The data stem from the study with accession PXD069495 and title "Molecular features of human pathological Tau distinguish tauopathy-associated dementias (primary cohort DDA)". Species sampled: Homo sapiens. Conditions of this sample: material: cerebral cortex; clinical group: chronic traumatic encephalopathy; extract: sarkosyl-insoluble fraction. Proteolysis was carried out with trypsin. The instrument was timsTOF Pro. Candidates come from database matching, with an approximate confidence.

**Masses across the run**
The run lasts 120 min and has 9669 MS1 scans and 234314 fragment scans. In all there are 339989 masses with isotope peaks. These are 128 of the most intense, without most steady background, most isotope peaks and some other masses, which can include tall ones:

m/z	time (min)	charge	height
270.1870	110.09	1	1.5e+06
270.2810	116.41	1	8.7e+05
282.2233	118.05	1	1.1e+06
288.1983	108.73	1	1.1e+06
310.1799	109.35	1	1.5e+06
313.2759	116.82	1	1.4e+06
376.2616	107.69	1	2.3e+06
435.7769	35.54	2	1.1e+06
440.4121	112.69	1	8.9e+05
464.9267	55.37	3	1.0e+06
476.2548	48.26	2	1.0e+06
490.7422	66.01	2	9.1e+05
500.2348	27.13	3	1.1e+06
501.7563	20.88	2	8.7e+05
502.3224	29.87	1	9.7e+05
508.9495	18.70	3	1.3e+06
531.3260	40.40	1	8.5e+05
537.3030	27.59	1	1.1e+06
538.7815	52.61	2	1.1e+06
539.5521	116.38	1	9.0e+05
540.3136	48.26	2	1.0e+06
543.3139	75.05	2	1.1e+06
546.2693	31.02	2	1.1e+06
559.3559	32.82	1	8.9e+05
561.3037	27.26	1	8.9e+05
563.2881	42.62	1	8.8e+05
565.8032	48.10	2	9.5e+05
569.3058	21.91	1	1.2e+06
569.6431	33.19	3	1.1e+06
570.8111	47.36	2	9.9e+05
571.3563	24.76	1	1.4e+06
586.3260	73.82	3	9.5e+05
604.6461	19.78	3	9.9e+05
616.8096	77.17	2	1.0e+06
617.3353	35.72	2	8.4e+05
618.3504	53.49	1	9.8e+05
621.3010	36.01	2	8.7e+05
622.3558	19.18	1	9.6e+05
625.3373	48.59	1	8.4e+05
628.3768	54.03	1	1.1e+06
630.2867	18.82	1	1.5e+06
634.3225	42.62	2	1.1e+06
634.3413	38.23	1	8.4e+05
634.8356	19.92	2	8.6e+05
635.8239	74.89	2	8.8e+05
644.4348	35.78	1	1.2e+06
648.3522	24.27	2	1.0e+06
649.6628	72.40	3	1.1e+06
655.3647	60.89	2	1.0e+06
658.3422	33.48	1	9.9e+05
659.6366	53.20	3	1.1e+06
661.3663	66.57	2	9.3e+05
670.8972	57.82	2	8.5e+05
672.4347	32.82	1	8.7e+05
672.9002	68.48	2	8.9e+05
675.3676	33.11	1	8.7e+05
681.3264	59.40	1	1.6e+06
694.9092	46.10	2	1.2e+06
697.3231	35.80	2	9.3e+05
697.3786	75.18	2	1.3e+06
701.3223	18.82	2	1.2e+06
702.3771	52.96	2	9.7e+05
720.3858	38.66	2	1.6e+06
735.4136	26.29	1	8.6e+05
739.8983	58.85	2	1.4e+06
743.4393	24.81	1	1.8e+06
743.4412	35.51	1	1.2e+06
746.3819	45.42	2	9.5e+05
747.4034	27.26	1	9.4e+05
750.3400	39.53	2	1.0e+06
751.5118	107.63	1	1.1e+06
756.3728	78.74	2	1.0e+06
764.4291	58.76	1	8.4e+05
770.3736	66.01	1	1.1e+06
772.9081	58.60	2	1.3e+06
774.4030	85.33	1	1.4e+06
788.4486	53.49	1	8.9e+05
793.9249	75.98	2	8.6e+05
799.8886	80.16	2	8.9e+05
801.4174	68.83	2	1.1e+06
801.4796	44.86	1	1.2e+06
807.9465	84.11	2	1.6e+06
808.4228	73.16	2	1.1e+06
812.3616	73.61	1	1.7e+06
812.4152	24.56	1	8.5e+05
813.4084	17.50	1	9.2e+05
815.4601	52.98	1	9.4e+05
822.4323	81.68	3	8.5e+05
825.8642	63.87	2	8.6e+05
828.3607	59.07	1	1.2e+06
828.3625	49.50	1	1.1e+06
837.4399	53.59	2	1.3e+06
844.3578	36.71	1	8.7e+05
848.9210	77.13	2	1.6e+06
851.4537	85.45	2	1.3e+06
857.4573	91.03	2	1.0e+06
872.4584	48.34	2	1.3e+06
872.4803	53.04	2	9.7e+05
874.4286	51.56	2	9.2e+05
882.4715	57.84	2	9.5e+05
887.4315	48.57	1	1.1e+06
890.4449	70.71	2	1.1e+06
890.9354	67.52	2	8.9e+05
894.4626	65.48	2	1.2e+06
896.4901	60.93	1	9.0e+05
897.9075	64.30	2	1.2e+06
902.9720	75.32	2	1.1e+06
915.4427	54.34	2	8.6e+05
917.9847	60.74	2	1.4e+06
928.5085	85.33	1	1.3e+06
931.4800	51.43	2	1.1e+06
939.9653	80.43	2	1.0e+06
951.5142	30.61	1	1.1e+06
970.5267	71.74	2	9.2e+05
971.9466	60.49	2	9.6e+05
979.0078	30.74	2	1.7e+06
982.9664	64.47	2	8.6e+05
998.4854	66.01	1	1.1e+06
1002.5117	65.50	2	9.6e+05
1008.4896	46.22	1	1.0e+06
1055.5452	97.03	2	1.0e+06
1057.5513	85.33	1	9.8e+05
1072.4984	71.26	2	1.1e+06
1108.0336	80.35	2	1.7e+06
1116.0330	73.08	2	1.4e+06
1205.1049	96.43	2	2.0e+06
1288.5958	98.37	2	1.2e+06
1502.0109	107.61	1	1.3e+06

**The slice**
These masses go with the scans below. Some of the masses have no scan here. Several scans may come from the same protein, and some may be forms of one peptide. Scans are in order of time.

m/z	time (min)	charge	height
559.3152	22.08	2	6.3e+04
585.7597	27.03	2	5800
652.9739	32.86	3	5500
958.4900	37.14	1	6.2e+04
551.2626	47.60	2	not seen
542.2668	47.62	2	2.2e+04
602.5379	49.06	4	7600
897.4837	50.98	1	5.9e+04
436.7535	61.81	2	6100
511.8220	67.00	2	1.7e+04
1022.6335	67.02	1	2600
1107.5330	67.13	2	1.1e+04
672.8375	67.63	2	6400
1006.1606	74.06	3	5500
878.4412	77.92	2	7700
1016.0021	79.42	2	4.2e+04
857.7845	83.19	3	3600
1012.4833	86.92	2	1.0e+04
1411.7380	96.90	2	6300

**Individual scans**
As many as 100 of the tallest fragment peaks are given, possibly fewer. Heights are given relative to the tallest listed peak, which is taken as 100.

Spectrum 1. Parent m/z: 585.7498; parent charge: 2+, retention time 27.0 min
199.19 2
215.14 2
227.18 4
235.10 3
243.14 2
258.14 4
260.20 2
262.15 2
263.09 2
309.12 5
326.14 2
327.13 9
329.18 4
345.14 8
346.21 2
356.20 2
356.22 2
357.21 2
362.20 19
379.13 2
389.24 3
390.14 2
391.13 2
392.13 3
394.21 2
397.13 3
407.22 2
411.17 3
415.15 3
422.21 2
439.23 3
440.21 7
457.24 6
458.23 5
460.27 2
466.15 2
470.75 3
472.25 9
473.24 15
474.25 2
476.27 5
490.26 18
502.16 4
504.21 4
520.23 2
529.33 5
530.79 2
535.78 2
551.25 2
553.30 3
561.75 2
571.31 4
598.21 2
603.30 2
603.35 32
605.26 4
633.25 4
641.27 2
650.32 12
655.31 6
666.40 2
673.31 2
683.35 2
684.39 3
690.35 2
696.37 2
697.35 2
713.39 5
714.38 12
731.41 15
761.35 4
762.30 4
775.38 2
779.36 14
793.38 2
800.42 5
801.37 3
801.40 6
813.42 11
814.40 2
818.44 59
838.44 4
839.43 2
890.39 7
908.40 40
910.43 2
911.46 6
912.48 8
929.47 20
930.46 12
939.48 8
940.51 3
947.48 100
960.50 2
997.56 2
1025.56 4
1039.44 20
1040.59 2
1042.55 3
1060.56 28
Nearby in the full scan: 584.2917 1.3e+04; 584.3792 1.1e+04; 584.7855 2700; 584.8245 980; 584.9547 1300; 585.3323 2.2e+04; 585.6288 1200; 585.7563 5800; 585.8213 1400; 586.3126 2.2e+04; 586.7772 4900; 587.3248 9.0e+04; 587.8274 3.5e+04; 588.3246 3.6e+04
Best candidate: MMEEC(+71.04)SLEK [high]
From: Voltage-dependent R-type calcium channel subunit alpha-1E (CACNA1E, Q15878)
Labelled peaks: 235.10 is a2 | 258.14 is y2-H2O | 263.09 is b2 | 389.24 is y3 | 392.13 is b3 | 476.27 is y4 | 520.23 is y8++ | 650.32 is y5 | 761.35 is y6-H2O | 779.36 is y6 | 890.39 is y7-H2O | 908.40 is y7 | 1039.44 is y8

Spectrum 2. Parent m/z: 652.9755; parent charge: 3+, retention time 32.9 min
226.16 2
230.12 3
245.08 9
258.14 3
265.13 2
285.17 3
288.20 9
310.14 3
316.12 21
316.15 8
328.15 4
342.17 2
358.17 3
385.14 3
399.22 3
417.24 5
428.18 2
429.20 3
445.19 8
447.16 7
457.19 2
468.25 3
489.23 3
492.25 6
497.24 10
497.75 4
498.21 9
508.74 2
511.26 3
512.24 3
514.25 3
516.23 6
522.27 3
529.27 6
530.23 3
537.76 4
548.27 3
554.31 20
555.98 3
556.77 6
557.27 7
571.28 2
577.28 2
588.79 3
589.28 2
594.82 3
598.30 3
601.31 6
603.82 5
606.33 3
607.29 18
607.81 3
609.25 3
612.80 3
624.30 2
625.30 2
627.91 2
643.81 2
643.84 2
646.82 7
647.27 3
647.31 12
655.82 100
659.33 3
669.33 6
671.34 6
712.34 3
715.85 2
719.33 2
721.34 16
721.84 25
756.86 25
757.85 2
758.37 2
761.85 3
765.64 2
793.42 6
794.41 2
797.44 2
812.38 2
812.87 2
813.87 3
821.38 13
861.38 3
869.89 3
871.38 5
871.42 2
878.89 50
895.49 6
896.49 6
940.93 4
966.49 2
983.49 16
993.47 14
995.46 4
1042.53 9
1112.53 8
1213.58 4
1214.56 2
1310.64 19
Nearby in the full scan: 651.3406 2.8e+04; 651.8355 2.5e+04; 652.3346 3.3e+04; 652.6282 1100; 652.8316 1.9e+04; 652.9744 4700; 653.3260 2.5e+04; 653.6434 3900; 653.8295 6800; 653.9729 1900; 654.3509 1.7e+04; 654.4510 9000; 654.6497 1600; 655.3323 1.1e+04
Best candidate: SLDEAMPTEGEKDHELR [high]
From: Voltage-dependent R-type calcium channel subunit alpha-1E (CACNA1E, Q15878)
Labelled peaks: 245.08 is DE internal | 258.14 is EK internal | 288.20 is y2 | 316.12 is DEA internal | 316.15 is b3 | 328.15 is PTE internal | 399.22 is y6++ | 417.24 is y3 | 429.20 is LDEA internal | 445.19 is b4 | 447.16 is DEAM internal | 492.25 is y8++ | 498.21 is b5-H2O | 516.23 is b5 | 548.27 is y9-NH3++ | 554.31 is y4 | 556.77 is y9++ | 557.27 is y9++ 13C | 598.30 is y10-H2O++ | 607.29 is y10++ | 646.82 is y11-H2O++ | 647.27 is b6 | 647.31 is y11-NH3++ | 655.82 is y11++ | 669.33 is y5 | 712.34 is y12-H2O++ | 721.34 is y12++ | 721.84 is y12++ 13C | 756.86 is y13++ | 797.44 is y6 | 812.38 is y14-H2O++ | 812.87 is y14-NH3++ | 821.38 is y14++ | 869.89 is y15-H2O++ | 878.89 is y15++ | 983.49 is y8 | 1112.53 is y9 | 1213.58 is y10 | 1310.64 is y11

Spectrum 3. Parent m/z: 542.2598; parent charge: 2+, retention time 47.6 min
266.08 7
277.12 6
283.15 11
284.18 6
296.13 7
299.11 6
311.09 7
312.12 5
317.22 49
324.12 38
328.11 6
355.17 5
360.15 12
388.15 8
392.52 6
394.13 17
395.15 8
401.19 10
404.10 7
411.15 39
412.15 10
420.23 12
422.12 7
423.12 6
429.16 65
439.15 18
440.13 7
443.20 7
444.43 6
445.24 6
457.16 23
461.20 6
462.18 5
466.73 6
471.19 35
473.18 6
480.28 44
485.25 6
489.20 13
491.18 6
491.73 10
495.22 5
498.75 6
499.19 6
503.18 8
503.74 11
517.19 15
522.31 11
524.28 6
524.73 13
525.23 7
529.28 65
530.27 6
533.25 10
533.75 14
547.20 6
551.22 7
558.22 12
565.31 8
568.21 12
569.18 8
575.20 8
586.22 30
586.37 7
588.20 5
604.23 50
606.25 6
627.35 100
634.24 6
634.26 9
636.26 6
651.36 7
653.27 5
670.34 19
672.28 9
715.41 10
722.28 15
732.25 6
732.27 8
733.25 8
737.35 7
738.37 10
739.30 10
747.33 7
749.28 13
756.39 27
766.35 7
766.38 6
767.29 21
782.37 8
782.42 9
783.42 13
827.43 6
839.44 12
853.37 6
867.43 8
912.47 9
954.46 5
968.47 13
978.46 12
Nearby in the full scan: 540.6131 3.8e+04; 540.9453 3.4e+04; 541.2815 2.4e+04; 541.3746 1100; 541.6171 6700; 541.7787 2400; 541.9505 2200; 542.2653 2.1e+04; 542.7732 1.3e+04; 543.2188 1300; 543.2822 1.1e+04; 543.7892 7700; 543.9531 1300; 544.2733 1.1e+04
Best candidate: DET(-18.01)EFYLGK [medium]; alternatively D(-18.01)ETEFYLGK [very low]; alternatively DE(-18.01)TEFYLGK [very low]
These differ only in where the modification sits.
From: Large ribosomal subunit protein eL33 (RPL35A, P18077)
Labelled peaks (first sequence): 317.22 is y3 | 328.11 is b3 | 420.23 is y7++ | 429.16 is a4 | 439.15 is b4-H2O | 457.16 is b4 | 480.28 is y4 | 489.20 is ET(-18.01)EF internal | 533.25 is precursor-H2O++ | 533.75 is precursor-NH3++ | 586.22 is b5-H2O | 604.23 is b5 | 627.35 is y5 | 738.37 is y6-H2O | 739.30 is a6 | 749.28 is b6-H2O | 756.39 is y6 | 767.29 is b6 | 839.44 is y7 | 968.47 is y8

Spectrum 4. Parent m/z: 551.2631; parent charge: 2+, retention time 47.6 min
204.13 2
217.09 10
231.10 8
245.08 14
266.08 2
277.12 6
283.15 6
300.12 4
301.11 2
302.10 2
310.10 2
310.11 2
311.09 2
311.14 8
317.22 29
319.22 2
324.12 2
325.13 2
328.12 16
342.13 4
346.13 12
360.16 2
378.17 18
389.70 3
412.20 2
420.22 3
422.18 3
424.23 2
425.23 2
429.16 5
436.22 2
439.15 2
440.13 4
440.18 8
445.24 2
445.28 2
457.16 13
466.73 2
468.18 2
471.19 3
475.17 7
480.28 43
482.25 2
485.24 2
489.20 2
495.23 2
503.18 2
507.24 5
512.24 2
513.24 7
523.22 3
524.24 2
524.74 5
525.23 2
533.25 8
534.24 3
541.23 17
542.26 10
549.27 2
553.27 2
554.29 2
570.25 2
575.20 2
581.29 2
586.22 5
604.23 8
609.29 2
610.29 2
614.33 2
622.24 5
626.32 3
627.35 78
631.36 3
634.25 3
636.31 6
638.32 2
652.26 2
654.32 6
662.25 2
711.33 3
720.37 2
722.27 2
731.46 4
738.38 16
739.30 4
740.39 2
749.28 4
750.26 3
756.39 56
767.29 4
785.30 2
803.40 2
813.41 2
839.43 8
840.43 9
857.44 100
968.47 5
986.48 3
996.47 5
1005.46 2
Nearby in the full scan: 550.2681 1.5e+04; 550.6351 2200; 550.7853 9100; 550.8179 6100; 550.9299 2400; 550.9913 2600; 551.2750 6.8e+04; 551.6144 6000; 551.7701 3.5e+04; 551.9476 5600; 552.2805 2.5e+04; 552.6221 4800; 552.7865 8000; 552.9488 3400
Best candidate: DETEFYLGK [high]
From: Large ribosomal subunit protein eL33 (RPL35A, P18077)
Labelled peaks: 204.13 is y2 | 217.09 is a2 | 231.10 is ET internal | 245.08 is b2 | 277.12 is EF internal | 283.15 is FY-CO internal | 311.14 is FY internal | 317.22 is y3 | 328.12 is b3-H2O | 346.13 is b3 | 360.16 is TEF-H2O internal | 378.17 is TEF internal | 420.22 is y7-H2O++ | 422.18 is EFY-H2O internal | 424.23 is FYL internal | 440.18 is EFY internal | 457.16 is b4-H2O | 475.17 is b4 | 480.28 is y4 | 485.24 is y8-NH3++ | 541.23 is TEFY internal | 542.26 is precursor-H2O++ | 553.27 is EFYL internal | 604.23 is b5-H2O | 622.24 is b5 | 627.35 is y5 | 738.38 is y6-H2O | 756.39 is y6 | 767.29 is b6-H2O | 785.30 is b6 | 839.43 is y7-H2O | 857.44 is y7 | 968.47 is y8-H2O | 986.48 is y8

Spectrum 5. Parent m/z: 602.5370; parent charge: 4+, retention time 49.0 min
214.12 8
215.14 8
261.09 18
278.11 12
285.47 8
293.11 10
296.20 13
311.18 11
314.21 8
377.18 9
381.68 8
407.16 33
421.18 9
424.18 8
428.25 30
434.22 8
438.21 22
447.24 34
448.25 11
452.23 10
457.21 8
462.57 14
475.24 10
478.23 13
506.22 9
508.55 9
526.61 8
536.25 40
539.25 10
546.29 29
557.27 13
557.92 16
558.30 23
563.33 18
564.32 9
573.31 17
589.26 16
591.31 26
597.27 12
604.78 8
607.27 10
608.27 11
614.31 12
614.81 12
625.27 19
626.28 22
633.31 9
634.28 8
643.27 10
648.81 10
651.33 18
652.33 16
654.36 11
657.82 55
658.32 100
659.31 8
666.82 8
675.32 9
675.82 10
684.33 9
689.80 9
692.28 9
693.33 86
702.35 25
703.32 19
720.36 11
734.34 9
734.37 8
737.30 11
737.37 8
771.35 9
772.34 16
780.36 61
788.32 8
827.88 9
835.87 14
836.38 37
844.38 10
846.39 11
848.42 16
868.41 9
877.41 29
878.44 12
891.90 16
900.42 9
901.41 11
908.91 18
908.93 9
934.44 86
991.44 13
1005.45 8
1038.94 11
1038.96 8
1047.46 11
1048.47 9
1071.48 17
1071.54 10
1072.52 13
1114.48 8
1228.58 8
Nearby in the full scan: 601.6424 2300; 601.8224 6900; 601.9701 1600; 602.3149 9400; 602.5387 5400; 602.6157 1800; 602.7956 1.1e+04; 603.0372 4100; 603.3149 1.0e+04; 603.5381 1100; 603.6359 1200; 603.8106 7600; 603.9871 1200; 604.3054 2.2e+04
Best candidate: LTVNYEQC(+71.04)ASGVHGPEGFHYK [high]
From: Interferon-induced, double-stranded RNA-activated protein kinase (EIF2AK2, P19525)
Labelled peaks: 214.12 is VN internal | 215.14 is b2 | 278.11 is NY internal | 296.20 is b3-H2O | 314.21 is b3 | 377.18 is VNY internal | 381.68 is y6-H2O++ | 407.16 is NYE internal | 421.18 is HGPE internal | 428.25 is b4 | 447.24 is y3 | 478.23 is TVNY internal | 506.22 is VNYE internal | 536.25 is y9++ | 573.31 is b5-H2O | 591.31 is b5 | 614.31 is y11++ | 614.81 is y11++ 13C | 648.81 is y12-H2O++ | 651.33 is y5 | 657.82 is y12++ | 684.33 is y13-H2O++ | 693.33 is y13++ | 702.35 is b6-H2O | 703.32 is b6-NH3 | 720.36 is b6 | 771.35 is y14-H2O++ | 780.36 is y6 | 835.87 is y15-NH3++ | 844.38 is y15++ | 848.42 is b7 | 877.41 is y7 | 908.91 is y16++ | 934.44 is y8 | 1005.45 is b8-NH3 | 1038.94 is y18-NH3++ | 1047.46 is y18++ | 1071.48 is y9

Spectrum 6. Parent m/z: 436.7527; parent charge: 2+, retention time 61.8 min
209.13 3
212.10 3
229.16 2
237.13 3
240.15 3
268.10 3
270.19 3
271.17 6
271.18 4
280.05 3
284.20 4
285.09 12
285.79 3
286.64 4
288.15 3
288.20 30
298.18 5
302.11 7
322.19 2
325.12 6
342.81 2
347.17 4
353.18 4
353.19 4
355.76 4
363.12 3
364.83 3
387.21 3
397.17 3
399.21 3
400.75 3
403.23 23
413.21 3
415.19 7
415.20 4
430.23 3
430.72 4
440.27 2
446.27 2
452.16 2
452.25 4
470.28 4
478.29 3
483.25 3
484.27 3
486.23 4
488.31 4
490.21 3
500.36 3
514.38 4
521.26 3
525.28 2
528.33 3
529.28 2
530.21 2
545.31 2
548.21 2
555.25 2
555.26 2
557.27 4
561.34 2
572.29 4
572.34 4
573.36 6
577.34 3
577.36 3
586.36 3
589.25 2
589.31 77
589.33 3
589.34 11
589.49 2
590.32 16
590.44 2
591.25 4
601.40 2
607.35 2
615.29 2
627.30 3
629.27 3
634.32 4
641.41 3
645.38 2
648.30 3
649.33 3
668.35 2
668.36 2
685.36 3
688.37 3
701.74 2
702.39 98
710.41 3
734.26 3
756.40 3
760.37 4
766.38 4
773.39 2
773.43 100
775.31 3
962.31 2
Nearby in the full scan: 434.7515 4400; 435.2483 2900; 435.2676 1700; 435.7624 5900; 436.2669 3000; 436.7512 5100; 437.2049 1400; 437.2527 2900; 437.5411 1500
Best candidate: VALWDLR [fairly high]; alternatively VAIWDLR [very low]
I/L variants: identical fragment masses.
From: Histone-binding protein RBBP4 (RBBP4, Q09028) (or a close relative)
Labelled peaks (first sequence): 271.17 is y2-NH3 | 284.20 is b3 | 286.64 is y4-NH3++ | 288.20 is y2 | 302.11 is WD internal | 403.23 is y3 | 470.28 is b4 | 486.23 is ALWD internal | 572.29 is y4-NH3 | 589.31 is y4 | 685.36 is y5-NH3 | 702.39 is y5 | 756.40 is y6-NH3 | 773.43 is y6

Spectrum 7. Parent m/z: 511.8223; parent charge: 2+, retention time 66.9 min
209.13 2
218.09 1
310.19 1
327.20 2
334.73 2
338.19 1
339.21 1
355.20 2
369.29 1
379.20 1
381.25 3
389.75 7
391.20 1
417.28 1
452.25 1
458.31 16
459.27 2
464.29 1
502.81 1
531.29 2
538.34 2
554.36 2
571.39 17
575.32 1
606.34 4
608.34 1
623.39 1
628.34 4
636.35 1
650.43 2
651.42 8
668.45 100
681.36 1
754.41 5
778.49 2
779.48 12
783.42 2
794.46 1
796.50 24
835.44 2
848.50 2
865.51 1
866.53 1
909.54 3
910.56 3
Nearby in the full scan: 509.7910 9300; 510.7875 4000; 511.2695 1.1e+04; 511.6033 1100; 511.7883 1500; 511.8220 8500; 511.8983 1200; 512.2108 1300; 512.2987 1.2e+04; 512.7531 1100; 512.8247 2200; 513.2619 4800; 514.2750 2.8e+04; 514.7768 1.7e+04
Best candidate: (+26.02)-LSQPKAKPK [fairly high]
From: Gem-associated protein 5 (GEMIN5, Q8TEQ6)
Labelled peaks: 209.13 is b2-H2O | 327.20 is a3 | 334.73 is y6++ | 355.20 is b3 | 452.25 is b4 | 502.81 is precursor-H2O++ | 554.36 is y5-NH3 | 571.39 is y5 | 651.42 is y6-NH3 | 668.45 is y6 | 779.48 is b7 | 796.50 is y7 | 865.51 is y8-H2O

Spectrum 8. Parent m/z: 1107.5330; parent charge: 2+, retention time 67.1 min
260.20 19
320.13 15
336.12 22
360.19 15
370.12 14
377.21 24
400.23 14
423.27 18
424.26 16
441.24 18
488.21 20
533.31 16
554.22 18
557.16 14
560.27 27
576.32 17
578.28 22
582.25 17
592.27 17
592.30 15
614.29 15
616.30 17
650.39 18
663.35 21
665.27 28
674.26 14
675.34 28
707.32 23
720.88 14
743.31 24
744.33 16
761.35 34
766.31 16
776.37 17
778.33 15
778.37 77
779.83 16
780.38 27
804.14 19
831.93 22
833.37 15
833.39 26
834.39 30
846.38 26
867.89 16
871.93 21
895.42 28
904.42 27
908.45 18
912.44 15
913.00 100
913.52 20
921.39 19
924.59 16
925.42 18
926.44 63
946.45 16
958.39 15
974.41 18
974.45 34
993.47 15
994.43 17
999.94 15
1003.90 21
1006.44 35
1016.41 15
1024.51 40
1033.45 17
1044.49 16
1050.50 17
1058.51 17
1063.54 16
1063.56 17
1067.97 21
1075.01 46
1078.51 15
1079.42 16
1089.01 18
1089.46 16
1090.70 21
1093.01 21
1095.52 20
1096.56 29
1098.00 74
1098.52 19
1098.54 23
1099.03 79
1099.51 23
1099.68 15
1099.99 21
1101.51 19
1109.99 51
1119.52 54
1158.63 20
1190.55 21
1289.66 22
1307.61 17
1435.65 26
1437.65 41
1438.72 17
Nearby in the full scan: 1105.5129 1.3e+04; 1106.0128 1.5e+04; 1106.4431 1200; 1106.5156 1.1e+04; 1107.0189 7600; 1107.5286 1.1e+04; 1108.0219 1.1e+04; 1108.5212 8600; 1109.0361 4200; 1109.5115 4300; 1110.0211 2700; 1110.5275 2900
Best candidate: AYLTEENGQIAVFDATNTTR [high]
From: 6-phosphofructo-2-kinase/fructose-2,6-bisphosphatase 2 (PFKFB2, O60825)
Labelled peaks: 360.19 is y3-NH3 | 377.21 is y3 | 560.27 is b5-H2O | 578.28 is b5 | 592.30 is y5 | 663.35 is y6 | 707.32 is b6 | 761.35 is y7-NH3 | 778.37 is y7 | 925.42 is y8 | 1006.44 is b9 | 1024.51 is y9 | 1078.51 is y10-NH3 | 1095.52 is y10 | 1098.54 is precursor-H2O++ | 1099.03 is precursor-NH3++ | 1101.51 is b10-H2O | 1119.52 is b10 | 1190.55 is b11 | 1289.66 is b12

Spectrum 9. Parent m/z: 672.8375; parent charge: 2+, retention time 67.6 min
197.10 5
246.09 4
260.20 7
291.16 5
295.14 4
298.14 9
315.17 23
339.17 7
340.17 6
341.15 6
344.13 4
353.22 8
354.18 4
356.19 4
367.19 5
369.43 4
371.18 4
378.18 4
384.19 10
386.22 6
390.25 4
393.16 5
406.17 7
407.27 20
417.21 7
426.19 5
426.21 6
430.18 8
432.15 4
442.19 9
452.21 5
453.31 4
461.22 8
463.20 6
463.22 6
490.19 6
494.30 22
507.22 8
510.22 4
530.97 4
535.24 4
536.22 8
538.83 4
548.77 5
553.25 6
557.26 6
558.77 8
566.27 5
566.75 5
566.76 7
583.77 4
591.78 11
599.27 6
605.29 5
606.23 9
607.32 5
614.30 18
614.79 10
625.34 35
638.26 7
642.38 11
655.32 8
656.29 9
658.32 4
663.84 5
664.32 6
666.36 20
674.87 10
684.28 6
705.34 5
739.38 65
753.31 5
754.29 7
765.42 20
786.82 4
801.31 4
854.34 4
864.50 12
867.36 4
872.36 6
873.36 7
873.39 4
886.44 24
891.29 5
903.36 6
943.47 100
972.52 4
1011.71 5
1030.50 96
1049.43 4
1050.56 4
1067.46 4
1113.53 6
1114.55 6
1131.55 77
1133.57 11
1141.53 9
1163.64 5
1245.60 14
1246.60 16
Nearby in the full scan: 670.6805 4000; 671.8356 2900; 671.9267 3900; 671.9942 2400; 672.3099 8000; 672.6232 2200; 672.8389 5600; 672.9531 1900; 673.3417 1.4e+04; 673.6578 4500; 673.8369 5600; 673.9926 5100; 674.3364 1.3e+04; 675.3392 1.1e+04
Best candidate: VNTSGFNMSFLK [high]
From: Voltage-dependent R-type calcium channel subunit alpha-1E (CACNA1E, Q15878)
Labelled peaks: 197.10 is b2-NH3 | 246.09 is NM internal | 260.20 is y2 | 298.14 is b3-NH3 | 315.17 is b3 | 384.19 is b4-H2O | 390.25 is y3-NH3 | 406.17 is SGFN internal | 407.27 is y3 | 442.19 is b5-NH3 | 494.30 is y4 | 566.27 is y10++ | 607.32 is y5-H2O | 614.30 is y11-H2O++ | 614.79 is y11-NH3++ | 625.34 is y5 | 663.84 is precursor-H2O++ | 664.32 is precursor-NH3++ | 739.38 is y6 | 886.44 is y7 | 943.47 is y8 | 1030.50 is y9 | 1067.46 is b10-H2O | 1113.53 is y10-H2O | 1131.55 is y10 | 1245.60 is y11 | 1246.60 is y11 13C

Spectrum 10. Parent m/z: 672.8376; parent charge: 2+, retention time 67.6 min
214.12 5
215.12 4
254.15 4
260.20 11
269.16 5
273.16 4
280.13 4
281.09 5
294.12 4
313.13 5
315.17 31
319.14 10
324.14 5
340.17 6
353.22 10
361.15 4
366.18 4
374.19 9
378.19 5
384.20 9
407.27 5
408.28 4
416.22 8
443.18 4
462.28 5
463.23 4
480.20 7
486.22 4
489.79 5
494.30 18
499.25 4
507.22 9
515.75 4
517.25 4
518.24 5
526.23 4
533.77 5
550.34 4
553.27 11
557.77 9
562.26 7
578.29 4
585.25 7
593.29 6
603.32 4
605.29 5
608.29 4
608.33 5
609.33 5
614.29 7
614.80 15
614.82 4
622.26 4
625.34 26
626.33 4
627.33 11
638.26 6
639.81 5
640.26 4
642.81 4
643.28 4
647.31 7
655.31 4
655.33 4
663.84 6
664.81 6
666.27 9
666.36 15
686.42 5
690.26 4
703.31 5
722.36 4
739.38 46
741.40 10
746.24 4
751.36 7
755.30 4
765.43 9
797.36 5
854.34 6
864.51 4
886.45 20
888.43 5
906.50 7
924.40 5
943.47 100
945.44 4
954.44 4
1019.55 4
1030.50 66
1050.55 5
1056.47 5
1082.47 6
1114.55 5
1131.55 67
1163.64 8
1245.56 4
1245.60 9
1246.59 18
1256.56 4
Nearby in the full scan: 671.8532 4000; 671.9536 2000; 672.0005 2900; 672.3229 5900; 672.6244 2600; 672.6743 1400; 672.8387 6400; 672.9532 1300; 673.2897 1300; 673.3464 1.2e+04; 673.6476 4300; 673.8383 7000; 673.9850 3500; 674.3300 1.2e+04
The same precursor as scan 9 and at about the same time. The peaks in common include that scan's y4, y5, y6, y7, y8, y9, y10 and y11.
Best candidate: VNTSGFNMSFLK [high]
From: Voltage-dependent R-type calcium channel subunit alpha-1E (CACNA1E, Q15878)
Labelled peaks: 214.12 is b2 | 260.20 is y2 | 315.17 is b3 | 407.27 is y3 | 463.23 is y8-H2O++ | 494.30 is y4 | 515.75 is y9++ | 557.77 is y10-NH3++ | 614.29 is y11-H2O++ | 614.80 is y11-NH3++ | 625.34 is y5 | 663.84 is precursor-H2O++ | 703.31 is b7-NH3 | 722.36 is y6-NH3 | 739.38 is y6 | 886.45 is y7 | 943.47 is y8 | 1030.50 is y9 | 1131.55 is y10 | 1245.60 is y11

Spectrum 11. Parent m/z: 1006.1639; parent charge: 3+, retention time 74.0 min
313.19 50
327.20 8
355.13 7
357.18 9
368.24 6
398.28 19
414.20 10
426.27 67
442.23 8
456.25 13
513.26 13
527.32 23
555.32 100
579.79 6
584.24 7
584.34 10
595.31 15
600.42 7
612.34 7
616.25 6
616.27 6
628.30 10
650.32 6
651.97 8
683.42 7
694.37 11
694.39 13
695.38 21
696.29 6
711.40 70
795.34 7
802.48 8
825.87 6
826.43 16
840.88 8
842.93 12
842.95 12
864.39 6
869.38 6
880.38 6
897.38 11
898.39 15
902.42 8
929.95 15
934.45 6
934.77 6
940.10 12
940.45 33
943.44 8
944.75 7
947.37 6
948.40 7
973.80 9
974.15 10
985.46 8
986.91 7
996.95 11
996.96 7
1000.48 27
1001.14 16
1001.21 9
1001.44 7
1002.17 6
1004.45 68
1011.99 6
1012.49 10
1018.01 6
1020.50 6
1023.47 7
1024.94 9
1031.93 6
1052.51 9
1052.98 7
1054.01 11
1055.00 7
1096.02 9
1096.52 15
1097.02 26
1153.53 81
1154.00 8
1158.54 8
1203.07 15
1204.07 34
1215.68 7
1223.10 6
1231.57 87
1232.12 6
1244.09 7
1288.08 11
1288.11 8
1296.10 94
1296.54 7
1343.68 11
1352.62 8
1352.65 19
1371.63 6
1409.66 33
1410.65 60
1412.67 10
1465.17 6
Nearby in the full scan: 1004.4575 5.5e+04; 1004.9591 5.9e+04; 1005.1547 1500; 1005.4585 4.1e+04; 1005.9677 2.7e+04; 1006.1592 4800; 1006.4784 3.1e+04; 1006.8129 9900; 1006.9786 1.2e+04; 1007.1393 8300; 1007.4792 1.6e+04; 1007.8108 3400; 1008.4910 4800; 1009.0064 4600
Best candidate: VVNIEGVDSNMC(+71.04)C(+71.04)GTHVSNLSDLQVIK [fairly high]
From: Alanyl-tRNA editing protein Aarsd1 (AARSD1, Q9BTE6)
Labelled peaks: 313.19 is b3 | 327.20 is VNI internal | 414.20 is NIEG internal | 426.27 is b4 | 456.25 is VNIE internal | 527.32 is a5 | 555.32 is b5 | 584.34 is a6 | 595.31 is b6-NH3 | 612.34 is b6 | 694.37 is b7-NH3 | 711.40 is b7 | 802.48 is y7 | 826.43 is b8 | 842.95 is y15++ | 929.95 is y16++ | 1000.48 is precursor-NH3+++ | 1052.51 is y18++ | 1096.02 is y19++ | 1096.52 is y19++ 13C | 1097.02 is y19++ 13C2 | 1153.53 is y20++ | 1158.54 is b11 | 1203.07 is y21++ | 1215.68 is y11 | 1231.57 is y22++ | 1296.10 is y23++ | 1352.65 is y24++ | 1409.66 is y25++

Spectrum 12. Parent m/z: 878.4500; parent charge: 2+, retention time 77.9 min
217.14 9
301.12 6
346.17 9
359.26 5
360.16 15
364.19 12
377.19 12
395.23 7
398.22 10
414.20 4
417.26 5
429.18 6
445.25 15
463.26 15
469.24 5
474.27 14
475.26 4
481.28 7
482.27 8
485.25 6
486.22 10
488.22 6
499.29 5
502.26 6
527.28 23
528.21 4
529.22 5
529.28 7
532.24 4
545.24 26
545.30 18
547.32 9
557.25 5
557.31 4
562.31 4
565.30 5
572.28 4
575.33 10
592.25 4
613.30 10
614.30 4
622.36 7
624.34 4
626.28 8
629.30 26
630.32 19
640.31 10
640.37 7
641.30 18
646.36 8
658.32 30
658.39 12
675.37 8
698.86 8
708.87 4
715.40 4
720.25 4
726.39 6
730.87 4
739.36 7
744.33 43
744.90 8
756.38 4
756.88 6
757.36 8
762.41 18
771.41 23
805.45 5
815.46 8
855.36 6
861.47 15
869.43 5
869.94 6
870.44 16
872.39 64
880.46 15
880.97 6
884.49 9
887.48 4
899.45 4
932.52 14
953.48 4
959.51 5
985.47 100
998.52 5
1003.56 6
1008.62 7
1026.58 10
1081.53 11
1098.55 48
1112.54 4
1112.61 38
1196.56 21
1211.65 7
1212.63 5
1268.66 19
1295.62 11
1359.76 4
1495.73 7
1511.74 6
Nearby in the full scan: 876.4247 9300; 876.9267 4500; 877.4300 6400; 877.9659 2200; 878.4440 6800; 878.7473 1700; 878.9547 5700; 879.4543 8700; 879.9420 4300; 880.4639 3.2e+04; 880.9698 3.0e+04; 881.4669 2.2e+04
Best candidate: MIDQGLILQDGSYFR [high]
From: Voltage-dependent R-type calcium channel subunit alpha-1E (CACNA1E, Q15878)
Labelled peaks: 217.14 is a2 | 301.12 is DQG internal | 360.16 is b3 | 414.20 is IDQG internal | 485.25 is y3 | 488.22 is b4 | 528.21 is b5-NH3 | 545.24 is b5 | 572.28 is y4 | 629.30 is y5 | 640.31 is b6-H2O | 641.30 is b6-NH3 | 658.32 is b6 | 698.86 is y12++ | 744.33 is y6 | 756.38 is y13++ | 756.88 is y13++ 13C | 771.41 is b7 | 855.36 is y7-NH3 | 869.43 is precursor-H2O++ | 869.94 is precursor-NH3++ | 872.39 is y7 | 884.49 is b8 | 985.47 is y8 | 1081.53 is y9-NH3 | 1098.55 is y9 | 1211.65 is y10 | 1268.66 is y11 | 1511.74 is y13
Looks chimeric with: VYTVVDEM(+15.99)FLAGEIR (2+, m/z 879.45): 364.19 is b3 | 463.26 is b4 | 474.27 is y4 | 545.30 is y5 | 658.39 is y6 | 1196.56 is y10

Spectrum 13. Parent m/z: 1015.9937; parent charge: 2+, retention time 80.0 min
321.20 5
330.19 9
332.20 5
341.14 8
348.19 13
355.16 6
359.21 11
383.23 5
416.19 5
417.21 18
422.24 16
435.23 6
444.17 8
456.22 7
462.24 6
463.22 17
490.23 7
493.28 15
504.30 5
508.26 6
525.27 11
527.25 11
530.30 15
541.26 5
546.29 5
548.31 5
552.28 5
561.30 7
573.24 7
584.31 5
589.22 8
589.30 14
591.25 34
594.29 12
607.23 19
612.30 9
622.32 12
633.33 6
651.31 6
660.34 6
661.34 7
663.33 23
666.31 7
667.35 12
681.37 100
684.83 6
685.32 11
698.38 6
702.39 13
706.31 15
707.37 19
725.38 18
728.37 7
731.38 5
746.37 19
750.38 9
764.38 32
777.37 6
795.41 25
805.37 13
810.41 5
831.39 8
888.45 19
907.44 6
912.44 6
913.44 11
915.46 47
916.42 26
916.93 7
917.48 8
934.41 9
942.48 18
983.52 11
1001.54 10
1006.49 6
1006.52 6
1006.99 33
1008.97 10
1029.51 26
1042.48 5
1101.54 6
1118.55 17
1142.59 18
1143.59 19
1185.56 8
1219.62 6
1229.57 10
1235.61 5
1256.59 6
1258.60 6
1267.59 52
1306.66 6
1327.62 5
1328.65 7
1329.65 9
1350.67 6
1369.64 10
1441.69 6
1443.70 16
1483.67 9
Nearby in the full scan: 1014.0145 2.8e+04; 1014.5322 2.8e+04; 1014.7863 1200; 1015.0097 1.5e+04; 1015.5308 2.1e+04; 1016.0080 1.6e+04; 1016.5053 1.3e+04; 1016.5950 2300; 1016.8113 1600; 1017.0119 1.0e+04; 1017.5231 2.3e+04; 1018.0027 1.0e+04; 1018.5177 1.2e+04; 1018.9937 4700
Best candidate: SIFSLDTPEQYQEAFQK [high]
From: Gem-associated protein 5 (GEMIN5, Q8TEQ6)
Labelled peaks: 330.19 is b3-H2O | 348.19 is b3 | 355.16 is PEQ internal | 417.21 is b4-H2O | 422.24 is y3 | 435.23 is b4 | 463.22 is FSLD internal | 493.28 is y4 | 530.30 is b5-H2O | 548.31 is b5 | 622.32 is y5 | 663.33 is b6 | 684.83 is y11++ | 746.37 is b7-H2O | 750.38 is y6 | 764.38 is b7 | 913.44 is y7 | 1006.99 is precursor-H2O++ | 1118.55 is b10 | 1267.59 is y10 | 1483.67 is y12
Looks chimeric with: SLPAGDALYLSFNPPQPSR (2+, m/z 1015.52): 359.21 is y3 | 541.26 is b6 | 612.30 is b7 | 681.37 is y6 | 725.38 is b8 | 795.41 is y7 | 888.45 is b9 | 942.48 is y8 | 1001.54 is b10 | 1029.51 is y9 | 1142.59 is y10

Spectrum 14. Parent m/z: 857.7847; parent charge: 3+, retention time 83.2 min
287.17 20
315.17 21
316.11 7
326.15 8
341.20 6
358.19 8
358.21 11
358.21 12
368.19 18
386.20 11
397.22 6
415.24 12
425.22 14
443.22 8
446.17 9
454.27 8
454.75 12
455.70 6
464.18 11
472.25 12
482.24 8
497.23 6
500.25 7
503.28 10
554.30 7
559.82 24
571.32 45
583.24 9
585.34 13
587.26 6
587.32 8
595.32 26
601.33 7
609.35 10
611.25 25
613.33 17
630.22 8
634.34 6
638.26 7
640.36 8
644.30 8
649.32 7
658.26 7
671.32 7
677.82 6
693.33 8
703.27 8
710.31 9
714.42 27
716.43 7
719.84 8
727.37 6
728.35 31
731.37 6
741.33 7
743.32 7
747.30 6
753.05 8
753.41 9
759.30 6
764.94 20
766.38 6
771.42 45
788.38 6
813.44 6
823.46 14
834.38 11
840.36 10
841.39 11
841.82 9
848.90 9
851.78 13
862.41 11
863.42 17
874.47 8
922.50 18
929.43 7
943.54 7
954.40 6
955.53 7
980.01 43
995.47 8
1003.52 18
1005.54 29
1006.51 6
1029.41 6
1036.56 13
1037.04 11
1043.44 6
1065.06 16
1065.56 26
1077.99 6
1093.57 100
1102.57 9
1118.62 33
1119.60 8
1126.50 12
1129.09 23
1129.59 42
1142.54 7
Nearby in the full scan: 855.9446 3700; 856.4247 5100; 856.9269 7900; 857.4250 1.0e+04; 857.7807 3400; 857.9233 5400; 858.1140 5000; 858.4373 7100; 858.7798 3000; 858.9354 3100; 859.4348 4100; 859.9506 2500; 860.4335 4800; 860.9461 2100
Best candidate: GSGLAGGLDEADTPLVLPHPELEVGK [high]
From: Voltage-dependent R-type calcium channel subunit alpha-1E (CACNA1E, Q15878)
Labelled peaks: 315.17 is b4 | 358.21 is a5 | 368.19 is b5-H2O | 386.20 is b5 | 425.22 is b6-H2O | 443.22 is b6 | 454.75 is y8++ | 472.25 is a7 | 482.24 is b7-H2O | 500.25 is b7 | 503.28 is y9++ | 559.82 is y10++ | 585.34 is a8 | 595.32 is b8-H2O | 609.35 is y11++ | 613.33 is b8 | 714.42 is y13++ | 728.35 is b9 | 753.41 is y7-H2O | 764.94 is y14++ | 771.42 is y7 | 813.44 is y15-H2O++ | 851.78 is precursor-H2O+++ | 922.50 is y17++ | 980.01 is y18++ | 1005.54 is y9 | 1036.56 is y19++ | 1043.44 is b12 | 1065.06 is y20++ | 1065.56 is y20++ 13C | 1093.57 is y21++ | 1118.62 is y10 | 1126.50 is b13-H2O | 1129.09 is y22++ | 1129.59 is y22++ 13C

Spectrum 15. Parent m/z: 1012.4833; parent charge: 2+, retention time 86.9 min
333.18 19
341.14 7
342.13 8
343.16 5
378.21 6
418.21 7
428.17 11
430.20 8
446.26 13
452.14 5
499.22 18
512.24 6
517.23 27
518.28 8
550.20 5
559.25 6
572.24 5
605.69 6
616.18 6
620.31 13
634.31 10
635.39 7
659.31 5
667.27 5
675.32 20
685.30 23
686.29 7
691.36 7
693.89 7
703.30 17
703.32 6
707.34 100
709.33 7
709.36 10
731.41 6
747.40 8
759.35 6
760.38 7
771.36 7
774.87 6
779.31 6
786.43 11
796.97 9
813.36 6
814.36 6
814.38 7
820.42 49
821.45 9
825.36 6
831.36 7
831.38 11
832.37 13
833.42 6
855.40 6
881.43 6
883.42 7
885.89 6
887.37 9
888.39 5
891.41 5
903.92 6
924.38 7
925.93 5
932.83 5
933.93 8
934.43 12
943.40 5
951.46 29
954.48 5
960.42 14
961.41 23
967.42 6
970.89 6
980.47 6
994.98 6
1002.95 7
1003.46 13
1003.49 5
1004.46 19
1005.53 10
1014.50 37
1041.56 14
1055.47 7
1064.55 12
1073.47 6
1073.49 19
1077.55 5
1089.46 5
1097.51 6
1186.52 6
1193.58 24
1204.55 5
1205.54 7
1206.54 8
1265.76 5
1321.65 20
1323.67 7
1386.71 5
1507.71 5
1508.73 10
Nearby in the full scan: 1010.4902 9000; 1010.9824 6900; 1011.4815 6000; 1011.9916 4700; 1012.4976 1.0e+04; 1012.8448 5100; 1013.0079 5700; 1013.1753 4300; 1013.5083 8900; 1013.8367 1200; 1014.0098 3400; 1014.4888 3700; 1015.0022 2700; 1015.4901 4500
Best candidate: SATGEAWQEIMLSC(+71.04)LGEK [high]
From: Voltage-dependent R-type calcium channel subunit alpha-1E (CACNA1E, Q15878)
Labelled peaks: 333.18 is y3 | 446.26 is y4 | 499.22 is b6-H2O | 517.23 is b6 | 620.31 is y5 | 685.30 is b7-H2O | 703.30 is b7 | 707.34 is y6 | 813.36 is b8-H2O | 814.36 is b8-H2O 13C | 820.42 is y7 | 831.36 is b8 | 934.43 is y8-NH3 | 943.40 is b9-NH3 | 951.46 is y8 | 960.42 is b9 | 1003.49 is precursor-H2O++ | 1055.47 is b10-H2O | 1064.55 is y9 | 1073.49 is b10 | 1186.52 is b11-H2O | 1193.58 is y10 | 1204.55 is b11 | 1205.54 is b11 13C | 1206.54 is b11 13C2 | 1321.65 is y11 | 1507.71 is y12

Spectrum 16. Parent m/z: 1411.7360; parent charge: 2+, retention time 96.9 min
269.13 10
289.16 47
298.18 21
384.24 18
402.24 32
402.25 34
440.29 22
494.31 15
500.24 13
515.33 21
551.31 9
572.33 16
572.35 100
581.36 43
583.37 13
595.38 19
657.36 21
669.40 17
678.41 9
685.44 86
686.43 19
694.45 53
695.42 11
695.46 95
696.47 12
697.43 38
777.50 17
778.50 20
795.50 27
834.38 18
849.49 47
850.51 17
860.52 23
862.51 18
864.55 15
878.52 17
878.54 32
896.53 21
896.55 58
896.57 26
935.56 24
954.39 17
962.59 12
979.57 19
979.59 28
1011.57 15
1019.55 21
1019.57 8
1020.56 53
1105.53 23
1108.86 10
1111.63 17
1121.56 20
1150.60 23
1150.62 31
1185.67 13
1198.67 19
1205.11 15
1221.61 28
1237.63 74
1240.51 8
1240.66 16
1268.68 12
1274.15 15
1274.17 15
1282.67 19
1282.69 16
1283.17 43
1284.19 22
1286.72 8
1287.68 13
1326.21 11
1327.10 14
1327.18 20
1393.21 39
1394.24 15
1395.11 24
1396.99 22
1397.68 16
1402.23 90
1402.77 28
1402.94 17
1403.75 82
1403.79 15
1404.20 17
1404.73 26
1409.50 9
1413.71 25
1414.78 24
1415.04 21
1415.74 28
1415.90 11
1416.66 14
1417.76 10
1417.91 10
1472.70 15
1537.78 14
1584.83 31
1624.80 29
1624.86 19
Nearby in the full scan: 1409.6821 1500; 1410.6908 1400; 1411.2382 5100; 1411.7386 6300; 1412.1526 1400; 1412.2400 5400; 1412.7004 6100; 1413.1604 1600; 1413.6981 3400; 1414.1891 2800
Best candidate: unassigned

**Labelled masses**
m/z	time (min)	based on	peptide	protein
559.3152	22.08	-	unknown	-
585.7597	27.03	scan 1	MMEEC(+71.04)SLEK	CACNA1E
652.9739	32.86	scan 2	SLDEAMPTEGEKDHELR	CACNA1E
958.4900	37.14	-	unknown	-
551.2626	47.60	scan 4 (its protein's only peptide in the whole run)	DETEFYLGK	RPL35A (rests on one peptide)
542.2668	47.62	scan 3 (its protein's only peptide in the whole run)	DET(-18.01)EFYLGK (site uncertain)	RPL35A (rests on one peptide)
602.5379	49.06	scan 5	LTVNYEQC(+71.04)ASGVHGPEGFHYK	EIF2AK2
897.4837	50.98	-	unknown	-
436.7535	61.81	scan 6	VALWDLR	RBBP4 (or a close relative)
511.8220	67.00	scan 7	(+26.02)-LSQPKAKPK	GEMIN5
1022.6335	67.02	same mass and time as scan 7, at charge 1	(+26.02)-LSQPKAKPK	GEMIN5
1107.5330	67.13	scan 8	AYLTEENGQIAVFDATNTTR	PFKFB2
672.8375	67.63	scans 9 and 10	VNTSGFNMSFLK	CACNA1E
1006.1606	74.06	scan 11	VVNIEGVDSNMC(+71.04)C(+71.04)GTHVSNLSDLQVIK	AARSD1
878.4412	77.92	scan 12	MIDQGLILQDGSYFR	CACNA1E
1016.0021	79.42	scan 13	SIFSLDTPEQYQEAFQK	GEMIN5
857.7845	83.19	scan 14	GSGLAGGLDEADTPLVLPHPELEVGK	CACNA1E
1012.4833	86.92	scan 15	SATGEAWQEIMLSC(+71.04)LGEK	CACNA1E
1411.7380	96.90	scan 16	unknown	-

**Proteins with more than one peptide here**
- Scans 1, 2, 9, 10, 12, 14 and 15: 6 peptides of Voltage-dependent R-type calcium channel subunit alpha-1E (CACNA1E, Q15878). These scans cover residues 947-963, 992-1017, 1205-1219, 1433-1441, 1565-1576 and 1659-1676 of its 2313 residues.
- Scans 7 and 13: 2 peptides of Gem-associated protein 5 (GEMIN5, Q8TEQ6). These scans cover residues 734-742 and 1166-1182 of its 1508 residues.